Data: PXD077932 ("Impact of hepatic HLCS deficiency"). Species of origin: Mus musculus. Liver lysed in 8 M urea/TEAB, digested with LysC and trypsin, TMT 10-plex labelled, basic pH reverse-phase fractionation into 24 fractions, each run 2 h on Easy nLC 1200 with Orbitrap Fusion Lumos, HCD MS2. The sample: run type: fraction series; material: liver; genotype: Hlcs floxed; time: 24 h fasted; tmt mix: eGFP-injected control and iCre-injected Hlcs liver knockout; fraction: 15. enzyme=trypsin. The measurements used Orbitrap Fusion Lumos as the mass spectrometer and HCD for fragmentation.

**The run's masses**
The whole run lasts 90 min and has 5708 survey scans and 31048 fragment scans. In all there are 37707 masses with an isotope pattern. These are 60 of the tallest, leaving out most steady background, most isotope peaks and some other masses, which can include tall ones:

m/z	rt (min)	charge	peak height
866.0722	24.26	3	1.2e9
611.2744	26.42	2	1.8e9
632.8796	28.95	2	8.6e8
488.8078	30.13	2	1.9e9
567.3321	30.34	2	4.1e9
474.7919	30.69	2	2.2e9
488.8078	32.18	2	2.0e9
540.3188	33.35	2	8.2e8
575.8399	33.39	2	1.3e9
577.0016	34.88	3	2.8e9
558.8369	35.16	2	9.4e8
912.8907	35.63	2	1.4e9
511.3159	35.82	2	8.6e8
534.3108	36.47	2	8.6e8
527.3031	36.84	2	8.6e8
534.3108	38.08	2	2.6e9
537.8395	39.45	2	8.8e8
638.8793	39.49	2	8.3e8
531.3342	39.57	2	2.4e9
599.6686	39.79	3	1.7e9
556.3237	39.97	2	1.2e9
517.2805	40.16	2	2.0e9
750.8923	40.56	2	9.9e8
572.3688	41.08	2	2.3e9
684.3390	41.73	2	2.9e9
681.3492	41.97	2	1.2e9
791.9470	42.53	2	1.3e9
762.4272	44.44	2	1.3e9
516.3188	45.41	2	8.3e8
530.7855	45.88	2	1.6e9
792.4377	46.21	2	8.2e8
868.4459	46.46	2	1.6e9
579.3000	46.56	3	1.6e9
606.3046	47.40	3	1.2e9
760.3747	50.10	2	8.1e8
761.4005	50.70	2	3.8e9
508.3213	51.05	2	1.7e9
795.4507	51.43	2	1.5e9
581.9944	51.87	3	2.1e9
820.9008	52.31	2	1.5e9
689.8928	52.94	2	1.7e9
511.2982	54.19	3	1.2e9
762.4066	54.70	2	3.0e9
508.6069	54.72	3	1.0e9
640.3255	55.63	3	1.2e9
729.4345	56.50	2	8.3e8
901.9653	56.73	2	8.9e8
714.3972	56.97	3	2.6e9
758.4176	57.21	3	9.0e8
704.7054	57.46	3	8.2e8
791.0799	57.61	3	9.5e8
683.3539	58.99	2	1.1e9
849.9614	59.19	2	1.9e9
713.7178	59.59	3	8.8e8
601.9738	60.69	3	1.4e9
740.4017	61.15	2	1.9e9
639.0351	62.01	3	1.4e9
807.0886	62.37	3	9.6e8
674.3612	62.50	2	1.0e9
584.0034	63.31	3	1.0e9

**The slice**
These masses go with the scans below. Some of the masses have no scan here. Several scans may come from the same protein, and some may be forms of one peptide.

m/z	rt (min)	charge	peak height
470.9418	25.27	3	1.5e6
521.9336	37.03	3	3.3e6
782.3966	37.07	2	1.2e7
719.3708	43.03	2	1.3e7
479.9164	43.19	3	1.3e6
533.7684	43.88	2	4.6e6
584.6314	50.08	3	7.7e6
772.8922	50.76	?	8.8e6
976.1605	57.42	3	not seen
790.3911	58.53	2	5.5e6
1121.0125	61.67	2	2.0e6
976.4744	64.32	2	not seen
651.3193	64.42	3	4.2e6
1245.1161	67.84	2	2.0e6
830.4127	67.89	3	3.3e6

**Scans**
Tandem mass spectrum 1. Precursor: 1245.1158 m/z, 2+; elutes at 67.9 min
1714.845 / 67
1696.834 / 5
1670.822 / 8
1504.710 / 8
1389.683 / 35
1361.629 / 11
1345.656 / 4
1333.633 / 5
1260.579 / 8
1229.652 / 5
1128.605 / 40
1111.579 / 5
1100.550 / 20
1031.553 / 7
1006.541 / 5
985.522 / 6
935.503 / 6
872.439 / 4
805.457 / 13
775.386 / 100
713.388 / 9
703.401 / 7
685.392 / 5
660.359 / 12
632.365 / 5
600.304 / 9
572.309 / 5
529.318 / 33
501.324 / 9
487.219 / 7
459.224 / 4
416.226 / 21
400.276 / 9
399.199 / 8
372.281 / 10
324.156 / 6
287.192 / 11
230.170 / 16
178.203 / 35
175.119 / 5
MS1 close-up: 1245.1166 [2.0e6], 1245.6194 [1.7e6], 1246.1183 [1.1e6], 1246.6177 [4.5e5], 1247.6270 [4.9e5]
Best hit: [TMT6plex]-GLEMDPIDC[Carbamidomethyl]TPPEYILPGSR
Certainty: very strong
Protein: Clustered mitochondria protein homolog (Cluh, Q5SW19)
Matched peaks: 175.119 = y1 | 230.170 = intact tag | 287.192 = b1 | 324.156 = int(PPE) | 372.281 = a2 | 399.199 = y4-NH3 | 400.276 = b2 | 416.226 = y4 | 487.219 = int(PPEY) | 501.324 = a3 | 529.318 = b3 | 600.304 = int(PPEYI) | 632.365 = a4 | 660.359 = b4 | 713.388 = int(PPEYIL) | 775.386 = b5 | 805.457 = y7 | 872.439 = b6 | 985.522 = b7 | 1031.553 = y9 | 1100.550 = b8 | 1111.579 = y10-NH3 | 1128.605 = y10 | 1229.652 = y11 | 1260.579 = b9 | 1333.633 = a10 | 1361.629 = b10 | 1389.683 = y12 | 1504.710 = y13 | 1696.834 = y15-H2O | 1714.845 = y15

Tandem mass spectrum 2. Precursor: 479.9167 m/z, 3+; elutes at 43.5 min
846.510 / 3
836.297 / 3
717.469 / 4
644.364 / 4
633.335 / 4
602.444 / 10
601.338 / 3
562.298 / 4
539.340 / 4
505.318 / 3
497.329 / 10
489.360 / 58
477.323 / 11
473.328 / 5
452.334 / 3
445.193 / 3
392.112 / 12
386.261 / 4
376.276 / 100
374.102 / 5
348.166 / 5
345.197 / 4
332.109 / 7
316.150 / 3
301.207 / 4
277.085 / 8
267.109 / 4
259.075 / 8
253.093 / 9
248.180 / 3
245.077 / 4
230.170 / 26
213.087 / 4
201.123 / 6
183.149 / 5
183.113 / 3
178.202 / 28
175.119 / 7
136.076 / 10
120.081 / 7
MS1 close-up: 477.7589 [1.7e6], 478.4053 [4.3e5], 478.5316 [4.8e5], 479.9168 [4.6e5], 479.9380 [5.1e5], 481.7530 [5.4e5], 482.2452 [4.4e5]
Best hit: ISDEM[Oxidation]EDIIK[TMT6plex]
Certainty: very strong
Protein: Gamma-glutamylcyclotransferase (Ggct, Q9D7X8)
Matched peaks: 183.113 = b2-H2O | 201.123 = b2 | 230.170 = intact tag | 245.077 = int(DE) | 259.075 = int(EM[Oxidation]-H2O) | 277.085 = int(EM[Oxidation]) | 316.150 = b3 | 332.109 = int(SDE) | 374.102 = int(DEM[Oxidation]-H2O) | 376.276 = y1 | 392.112 = int(DEM[Oxidation]) | 445.193 = b4 | 489.360 = y2 | 602.444 = y3 | 717.469 = y4 | 836.297 = b7 | 846.510 = y5

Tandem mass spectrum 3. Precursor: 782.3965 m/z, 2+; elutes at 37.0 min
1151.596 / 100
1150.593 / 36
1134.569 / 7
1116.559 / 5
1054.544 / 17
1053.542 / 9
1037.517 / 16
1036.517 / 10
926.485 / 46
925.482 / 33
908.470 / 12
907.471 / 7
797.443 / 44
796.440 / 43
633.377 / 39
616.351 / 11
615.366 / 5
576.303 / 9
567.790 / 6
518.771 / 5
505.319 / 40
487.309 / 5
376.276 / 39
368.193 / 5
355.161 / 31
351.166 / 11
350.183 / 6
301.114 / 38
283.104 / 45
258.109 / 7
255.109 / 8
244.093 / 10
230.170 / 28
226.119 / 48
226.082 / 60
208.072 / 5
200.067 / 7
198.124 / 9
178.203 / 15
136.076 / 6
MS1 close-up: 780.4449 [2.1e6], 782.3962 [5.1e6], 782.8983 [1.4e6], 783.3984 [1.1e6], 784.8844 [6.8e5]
Best hit: ENGLPQEYQEK[TMT6plex]
Certainty: very strong
Protein: Gamma-glutamylcyclotransferase (Ggct, Q9D7X8)
Matched peaks: 136.076 = imm Y | 198.124 = int(PQ-CO) | 226.082 = b2-H2O | 226.119 = int(PQ) | 230.170 = intact tag | 244.093 = b2 | 258.109 = int(QE) | 283.104 = b3-H2O | 301.114 = b3 | 355.161 = int(PQE) | 376.276 = y1 | 487.309 = y2-H2O | 505.319 = y2 | 615.366 = y3-H2O | 616.351 = y3-NH3 | 633.377 = y3 | 796.440 = y4 | 797.443 = y4 isotope | 907.471 = y5-H2O | 925.482 = y5 | 1036.517 = y6-NH3 | 1053.542 = y6 | 1150.593 = y7

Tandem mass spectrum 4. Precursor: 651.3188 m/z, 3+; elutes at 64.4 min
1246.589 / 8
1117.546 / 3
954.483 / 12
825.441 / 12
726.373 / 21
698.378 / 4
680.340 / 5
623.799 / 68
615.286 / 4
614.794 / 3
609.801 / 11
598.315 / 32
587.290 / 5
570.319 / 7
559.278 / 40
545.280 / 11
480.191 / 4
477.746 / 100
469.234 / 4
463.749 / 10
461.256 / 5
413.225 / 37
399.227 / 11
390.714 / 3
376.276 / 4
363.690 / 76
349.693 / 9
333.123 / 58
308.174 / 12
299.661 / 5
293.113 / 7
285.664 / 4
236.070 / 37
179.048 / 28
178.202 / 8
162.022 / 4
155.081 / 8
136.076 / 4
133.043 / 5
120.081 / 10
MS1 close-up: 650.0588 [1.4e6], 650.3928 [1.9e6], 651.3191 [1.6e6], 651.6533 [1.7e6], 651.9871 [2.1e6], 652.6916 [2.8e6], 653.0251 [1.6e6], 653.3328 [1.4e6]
Best hit: [TMT6plex]-GSSHQVEYEILFPGC[Carbamidomethyl]
Certainty: very strong
Protein: SEC14-like protein 2 (Sec14l2, Q99J08)
Matched peaks: 120.081 = imm F | 133.043 = imm C(cam) | 136.076 = imm Y | 155.081 = int(PG) | 179.048 = y1 | 236.070 = y2 | 293.113 = int(EY) | 299.661 = b4++ | 333.123 = y3 | 363.690 = b5++ | 413.225 = b6++ | 461.256 = b3 | 469.234 = b7-NH3++ | 477.746 = b7++ | 480.191 = y4 | 559.278 = b8++ | 570.319 = a4 | 598.315 = b4 | 614.794 = b9-H2O++ | 615.286 = b9-NH3++ | 623.799 = b9++ | 680.340 = b10++ | 698.378 = a5 | 726.373 = b5 | 825.441 = b6 | 954.483 = b7 | 1117.546 = b8 | 1246.589 = b9

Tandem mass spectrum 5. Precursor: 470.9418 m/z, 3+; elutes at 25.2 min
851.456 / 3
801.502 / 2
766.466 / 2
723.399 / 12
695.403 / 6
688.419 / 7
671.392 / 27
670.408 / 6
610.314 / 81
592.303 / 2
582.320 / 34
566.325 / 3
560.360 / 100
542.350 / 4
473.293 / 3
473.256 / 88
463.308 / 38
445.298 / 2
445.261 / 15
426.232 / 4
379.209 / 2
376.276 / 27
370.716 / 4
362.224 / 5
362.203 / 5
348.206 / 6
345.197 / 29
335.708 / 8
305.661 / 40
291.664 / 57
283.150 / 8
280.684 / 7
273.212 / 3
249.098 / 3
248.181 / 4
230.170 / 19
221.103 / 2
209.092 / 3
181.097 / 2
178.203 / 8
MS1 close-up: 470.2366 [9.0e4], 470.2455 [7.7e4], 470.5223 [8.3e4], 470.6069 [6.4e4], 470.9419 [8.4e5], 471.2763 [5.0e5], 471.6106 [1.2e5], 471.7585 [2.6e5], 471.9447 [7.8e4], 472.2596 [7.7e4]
Best hit: [TMT6plex]-DQHLQPSK[TMT6plex]
Certainty: very strong
Protein: Semaphorin-4A (Sema4a, Q62178)
Matched peaks: 230.170 = intact tag | 280.684 = y3++ | 305.661 = b3++ | 335.708 = y4-H2O++ | 345.197 = b1 | 362.203 = b4++ | 376.276 = y1 | 379.209 = int(QHL) | 426.232 = b5++ | 445.261 = a2 | 445.298 = y2-H2O | 463.308 = y2 | 473.256 = b2 | 542.350 = y3-H2O | 560.360 = y3 | 582.320 = a3 | 592.303 = b3-H2O | 610.314 = b3 | 670.408 = y4-H2O | 671.392 = y4-NH3 | 688.419 = y4 | 695.403 = a4 | 723.399 = b4 | 801.502 = y5 | 851.456 = b5

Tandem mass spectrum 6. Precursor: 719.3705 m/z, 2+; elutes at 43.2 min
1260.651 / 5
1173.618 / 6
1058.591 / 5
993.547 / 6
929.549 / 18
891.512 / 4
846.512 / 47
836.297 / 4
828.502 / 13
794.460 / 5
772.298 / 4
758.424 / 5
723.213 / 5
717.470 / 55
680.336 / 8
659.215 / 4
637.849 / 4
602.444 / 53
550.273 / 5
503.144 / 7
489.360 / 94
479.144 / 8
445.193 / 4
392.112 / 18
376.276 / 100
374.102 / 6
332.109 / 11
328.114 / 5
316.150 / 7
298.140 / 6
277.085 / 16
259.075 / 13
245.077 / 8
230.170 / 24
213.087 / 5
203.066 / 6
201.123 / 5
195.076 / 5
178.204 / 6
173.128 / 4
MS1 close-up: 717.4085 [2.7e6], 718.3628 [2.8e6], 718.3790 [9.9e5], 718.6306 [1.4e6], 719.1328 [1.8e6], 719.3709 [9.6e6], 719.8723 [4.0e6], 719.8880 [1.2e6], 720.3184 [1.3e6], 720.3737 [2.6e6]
The same neutral mass as scan 2, in a different charge state and at about the same time. The peaks in common include scan 2's b3, b4, b7, y1, y2, y3, y4 and y5.
Best hit: ISDEM[Oxidation]EDIIK[TMT6plex]
Certainty: very strong
Protein: Gamma-glutamylcyclotransferase (Ggct, Q9D7X8)
Matched peaks: 173.128 = a2 | 201.123 = b2 | 203.066 = int(SD) | 230.170 = intact tag | 245.077 = int(DE) | 259.075 = int(EM[Oxidation]-H2O) | 277.085 = int(EM[Oxidation]) | 298.140 = b3-H2O | 316.150 = b3 | 332.109 = int(SDE) | 374.102 = int(DEM[Oxidation]-H2O) | 376.276 = y1 | 392.112 = int(DEM[Oxidation]) | 445.193 = b4 | 479.144 = int(SDEM[Oxidation]) | 489.360 = y2 | 602.444 = y3 | 717.470 = y4 | 772.298 = b7-CH4SO | 828.502 = y5-H2O | 836.297 = b7 | 846.512 = y5 | 929.549 = y6-CH4SO | 993.547 = y6 | 1058.591 = y7-CH4SO | 1173.618 = y8-CH4SO | 1260.651 = y9-CH4SO

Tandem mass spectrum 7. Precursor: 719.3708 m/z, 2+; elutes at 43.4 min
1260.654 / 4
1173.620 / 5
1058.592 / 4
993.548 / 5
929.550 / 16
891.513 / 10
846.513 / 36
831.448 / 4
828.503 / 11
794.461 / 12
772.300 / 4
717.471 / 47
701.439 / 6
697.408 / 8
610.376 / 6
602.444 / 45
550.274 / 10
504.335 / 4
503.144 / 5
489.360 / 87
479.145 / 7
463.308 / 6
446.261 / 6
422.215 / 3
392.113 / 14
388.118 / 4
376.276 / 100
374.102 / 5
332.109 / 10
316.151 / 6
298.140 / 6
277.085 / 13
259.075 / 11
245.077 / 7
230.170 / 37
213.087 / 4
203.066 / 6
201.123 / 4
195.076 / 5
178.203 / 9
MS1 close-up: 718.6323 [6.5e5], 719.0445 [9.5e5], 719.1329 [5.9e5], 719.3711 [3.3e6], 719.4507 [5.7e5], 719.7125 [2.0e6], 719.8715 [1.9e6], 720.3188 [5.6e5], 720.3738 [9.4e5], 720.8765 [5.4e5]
The same precursor as scan 6 and at about the same time. Shared peaks include that scan's b2, b3, y1, y2, y3, y4, y5 and y6.
Best hit: ISDEM[Oxidation]EDIIK[TMT6plex]
Certainty: very strong
Protein: Gamma-glutamylcyclotransferase (Ggct, Q9D7X8)
Matched peaks: 201.123 = b2 | 203.066 = int(SD) | 230.170 = intact tag | 245.077 = int(DE) | 259.075 = int(EM[Oxidation]-H2O) | 277.085 = int(EM[Oxidation]) | 298.140 = b3-H2O | 316.151 = b3 | 332.109 = int(SDE) | 374.102 = int(DEM[Oxidation]-H2O) | 376.276 = y1 | 392.113 = int(DEM[Oxidation]) | 479.145 = int(SDEM[Oxidation]) | 489.360 = y2 | 602.444 = y3 | 717.471 = y4 | 772.300 = b7-CH4SO | 828.503 = y5-H2O | 846.513 = y5 | 929.550 = y6-CH4SO | 993.548 = y6 | 1058.592 = y7-CH4SO | 1173.620 = y8-CH4SO | 1260.654 = y9-CH4SO

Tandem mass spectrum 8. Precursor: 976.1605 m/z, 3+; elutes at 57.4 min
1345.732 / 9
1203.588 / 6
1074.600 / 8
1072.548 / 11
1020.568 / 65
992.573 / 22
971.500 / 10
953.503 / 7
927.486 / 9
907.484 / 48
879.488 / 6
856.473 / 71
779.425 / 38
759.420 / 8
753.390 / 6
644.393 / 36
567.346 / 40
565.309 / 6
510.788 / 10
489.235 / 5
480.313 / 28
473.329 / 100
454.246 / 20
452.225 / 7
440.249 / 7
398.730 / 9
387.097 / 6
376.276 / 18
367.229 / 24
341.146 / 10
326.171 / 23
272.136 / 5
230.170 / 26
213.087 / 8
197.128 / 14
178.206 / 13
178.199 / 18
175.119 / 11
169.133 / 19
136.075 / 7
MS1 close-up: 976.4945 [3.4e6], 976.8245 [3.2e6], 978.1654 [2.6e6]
Best hit: [TMT6plex]-HISPDQLPVEYGGTMTDPDGNPK[TMT6plex]
Certainty: very strong
Protein: SEC14-like protein 2 (Sec14l2, Q99J08)
Matched peaks: 136.075 = imm Y | 169.133 = int(PV-CO) | 197.128 = int(PV) | 213.087 = int(PD) | 230.170 = intact tag | 326.171 = int(PVE) | 341.146 = int(PDQ) | 367.229 = b1 | 376.276 = y1 | 454.246 = b6++ | 473.329 = y2 | 480.313 = b2 | 489.235 = int(PVEY) | 510.788 = b7++ | 567.346 = b3 | 644.393 = y4 | 759.420 = y5 | 779.425 = b5 | 856.473 = y6 | 879.488 = a6 | 907.484 = b6 | 971.500 = y7 | 992.573 = a7 | 1020.568 = b7 | 1072.548 = y8 | 1203.588 = y9 | 1345.732 = b10

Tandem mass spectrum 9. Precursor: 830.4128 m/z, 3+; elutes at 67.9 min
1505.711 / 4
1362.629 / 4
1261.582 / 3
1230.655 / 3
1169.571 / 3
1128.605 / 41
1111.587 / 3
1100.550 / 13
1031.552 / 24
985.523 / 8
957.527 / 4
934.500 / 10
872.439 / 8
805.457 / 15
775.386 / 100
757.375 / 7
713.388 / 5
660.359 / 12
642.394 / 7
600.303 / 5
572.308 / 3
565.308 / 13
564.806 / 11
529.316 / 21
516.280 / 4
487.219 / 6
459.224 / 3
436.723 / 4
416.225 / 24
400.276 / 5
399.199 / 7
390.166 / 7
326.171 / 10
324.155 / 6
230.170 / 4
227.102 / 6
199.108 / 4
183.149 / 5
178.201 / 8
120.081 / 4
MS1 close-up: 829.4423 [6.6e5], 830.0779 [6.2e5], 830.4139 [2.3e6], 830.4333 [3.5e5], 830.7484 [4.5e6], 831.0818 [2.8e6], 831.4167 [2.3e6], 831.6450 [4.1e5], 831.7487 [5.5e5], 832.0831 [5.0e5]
Same neutral mass as scan 1, in a different charge state and at about the same time. Shared peaks include that scan's b5, b6, b7, b8, y4, y7, y9 and y10.
Best hit: [TMT6plex]-GLEMDPIDC[Carbamidomethyl]TPPEYILPGSR
Certainty: very strong
Protein: Clustered mitochondria protein homolog (Cluh, Q5SW19)
Matched peaks: 199.108 = int(TP) | 227.102 = int(PE) | 230.170 = intact tag | 324.155 = int(PPE) | 326.171 = int(DPI) | 390.166 = int(PEY) | 399.199 = y4-NH3 | 400.276 = b2 | 416.225 = y4 | 487.219 = int(PPEY) | 516.280 = y9++ | 529.316 = b3 | 564.806 = y10++ | 565.308 = y10++ isotope | 600.303 = int(PPEYI) | 642.394 = y6 | 660.359 = b4 | 713.388 = int(PPEYIL) | 757.375 = b5-H2O | 775.386 = b5 | 805.457 = y7 | 872.439 = b6 | 934.500 = y8 | 957.527 = a7 | 985.523 = b7 | 1031.552 = y9 | 1100.550 = b8 | 1111.587 = y10-NH3 | 1128.605 = y10

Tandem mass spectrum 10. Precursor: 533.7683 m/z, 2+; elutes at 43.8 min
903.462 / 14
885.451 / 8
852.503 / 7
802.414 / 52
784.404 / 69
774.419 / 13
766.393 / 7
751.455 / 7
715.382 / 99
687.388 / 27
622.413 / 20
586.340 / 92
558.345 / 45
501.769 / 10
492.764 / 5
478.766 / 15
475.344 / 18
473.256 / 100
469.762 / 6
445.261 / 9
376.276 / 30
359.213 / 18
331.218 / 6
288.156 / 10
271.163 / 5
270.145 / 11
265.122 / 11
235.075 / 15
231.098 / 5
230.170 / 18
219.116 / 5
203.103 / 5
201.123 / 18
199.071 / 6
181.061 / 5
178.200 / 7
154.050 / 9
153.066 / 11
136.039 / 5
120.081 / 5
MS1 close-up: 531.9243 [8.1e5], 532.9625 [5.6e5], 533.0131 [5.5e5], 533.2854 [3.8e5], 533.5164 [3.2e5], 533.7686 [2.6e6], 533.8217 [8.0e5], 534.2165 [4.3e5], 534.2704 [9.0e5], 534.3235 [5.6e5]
Best hit: [TMT6plex]-ENLESM[Oxidation]V
Certainty: very strong
Protein: Glutaminase liver isoform, mitochondrial (Gls2, Q571F8)
Matched peaks: 201.123 = y2-CH4SO | 230.170 = intact tag | 235.075 = int(SM[Oxidation]) | 265.122 = y2 | 288.156 = y3-CH4SO | 331.218 = a1 | 359.213 = b1 | 445.261 = a2 | 473.256 = b2 | 501.769 = precursor-CH4SO++ | 558.345 = a3 | 586.340 = b3 | 687.388 = a4 | 715.382 = b4 | 774.419 = a5 | 784.404 = b5-H2O | 802.414 = b5 | 885.451 = b6-CH4SO

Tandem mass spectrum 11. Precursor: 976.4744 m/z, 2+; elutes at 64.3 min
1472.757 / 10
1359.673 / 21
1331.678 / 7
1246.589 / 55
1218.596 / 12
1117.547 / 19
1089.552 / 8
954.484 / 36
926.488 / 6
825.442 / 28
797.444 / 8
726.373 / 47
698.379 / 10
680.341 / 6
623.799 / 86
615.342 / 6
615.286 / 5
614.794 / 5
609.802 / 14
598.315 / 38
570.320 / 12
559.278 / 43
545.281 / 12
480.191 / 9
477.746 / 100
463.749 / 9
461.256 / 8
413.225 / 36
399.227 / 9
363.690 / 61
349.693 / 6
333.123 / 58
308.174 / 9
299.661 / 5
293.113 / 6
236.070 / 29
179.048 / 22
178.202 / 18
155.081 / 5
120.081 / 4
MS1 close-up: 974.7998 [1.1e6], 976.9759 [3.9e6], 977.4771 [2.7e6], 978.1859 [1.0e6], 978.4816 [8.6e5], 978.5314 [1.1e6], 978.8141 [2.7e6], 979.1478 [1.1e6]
The same neutral mass as scan 4, in a different charge state and at about the same time. Shared peaks include that scan's b8++, b9, b9++, b10++, y1, y2, y3 and y4.
Best hit: [TMT6plex]-GSSHQVEYEILFPGC[Carbamidomethyl]
Certainty: very strong
Protein: SEC14-like protein 2 (Sec14l2, Q99J08)
Matched peaks: 120.081 = imm F | 155.081 = int(PG) | 179.048 = y1 | 236.070 = y2 | 293.113 = int(EY) | 333.123 = y3 | 461.256 = b3 | 477.746 = b7++ | 480.191 = y4 | 559.278 = b8++ | 570.320 = a4 | 598.315 = b4 | 614.794 = b9-H2O++ | 615.286 = b9-NH3++ | 623.799 = b9++ | 680.341 = b10++ | 698.379 = a5 | 726.373 = b5 | 797.444 = a6 | 825.442 = b6 | 926.488 = a7 | 954.484 = b7 | 1089.552 = a8 | 1117.547 = b8 | 1218.596 = a9 | 1246.589 = b9 | 1331.678 = a10 | 1359.673 = b10 | 1472.757 = b11

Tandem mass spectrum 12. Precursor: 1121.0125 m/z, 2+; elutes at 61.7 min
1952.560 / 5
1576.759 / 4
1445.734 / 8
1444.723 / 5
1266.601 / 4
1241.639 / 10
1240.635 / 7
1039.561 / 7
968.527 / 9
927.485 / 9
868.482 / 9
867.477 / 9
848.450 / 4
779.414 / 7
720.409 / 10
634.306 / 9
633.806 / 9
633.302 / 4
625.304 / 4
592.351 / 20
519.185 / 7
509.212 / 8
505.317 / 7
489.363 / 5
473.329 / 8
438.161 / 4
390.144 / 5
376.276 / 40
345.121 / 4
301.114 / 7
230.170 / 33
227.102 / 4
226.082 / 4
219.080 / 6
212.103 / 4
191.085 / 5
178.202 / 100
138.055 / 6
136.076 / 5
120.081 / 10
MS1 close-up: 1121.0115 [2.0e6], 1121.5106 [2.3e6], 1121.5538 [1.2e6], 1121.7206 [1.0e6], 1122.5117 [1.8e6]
Best hit: M[Oxidation]AGNEFMGFSNATFQSEK[TMT6plex]
Certainty: very strong
Protein: Glutaminase liver isoform, mitochondrial (Gls2, Q571F8)
Matched peaks: 120.081 = imm F | 191.085 = a2 | 212.103 = b3-CH4SO | 219.080 = b2 | 230.170 = intact tag | 301.114 = int(GNE) | 376.276 = y1 | 390.144 = b4 | 505.317 = y2 | 519.185 = b5 | 592.351 = y3 | 720.409 = y4 | 867.477 = y5 | 868.482 = y5 isotope | 968.527 = y6 | 1039.561 = y7 | 1240.635 = y9 | 1241.639 = y9 isotope | 1444.723 = y11 | 1445.734 = y11 isotope

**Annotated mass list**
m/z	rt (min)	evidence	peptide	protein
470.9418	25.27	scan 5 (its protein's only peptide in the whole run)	[TMT6plex]-DQHLQPSK[TMT6plex]	Sema4a (rests on one peptide)
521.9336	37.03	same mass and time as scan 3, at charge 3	ENGLPQEYQEK[TMT6plex]	Ggct
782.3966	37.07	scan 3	ENGLPQEYQEK[TMT6plex]	Ggct
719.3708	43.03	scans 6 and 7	ISDEM[Oxidation]EDIIK[TMT6plex]	Ggct
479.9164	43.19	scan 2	ISDEM[Oxidation]EDIIK[TMT6plex]	Ggct
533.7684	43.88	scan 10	[TMT6plex]-ENLESM[Oxidation]V	Gls2
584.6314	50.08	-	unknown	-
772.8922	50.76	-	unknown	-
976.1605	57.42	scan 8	[TMT6plex]-HISPDQLPVEYGGTMTDPDGNPK[TMT6plex]	Sec14l2
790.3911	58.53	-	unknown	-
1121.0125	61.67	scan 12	M[Oxidation]AGNEFMGFSNATFQSEK[TMT6plex]	Gls2
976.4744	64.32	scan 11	[TMT6plex]-GSSHQVEYEILFPGC[Carbamidomethyl]	Sec14l2
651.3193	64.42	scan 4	[TMT6plex]-GSSHQVEYEILFPGC[Carbamidomethyl]	Sec14l2
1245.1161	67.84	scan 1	[TMT6plex]-GLEMDPIDC[Carbamidomethyl]TPPEYILPGSR	Cluh
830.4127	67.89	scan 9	[TMT6plex]-GLEMDPIDC[Carbamidomethyl]TPPEYILPGSR	Cluh

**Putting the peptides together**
- Scans 2, 3, 6 and 7: 2 peptides of Gamma-glutamylcyclotransferase (Ggct, Q9D7X8). These scans cover residues 149-159 and 172-181 of its 188 residues.
- Scans 4, 8 and 11: 2 peptides of SEC14-like protein 2 (Sec14l2, Q99J08). These scans cover residues 231-253 and 287-301 of its 403 residues.
- Scans 10 and 12: 2 peptides of Glutaminase liver isoform, mitochondrial (Gls2, Q571F8). These scans cover residues 298-315 and 596-602 of its 602 residues.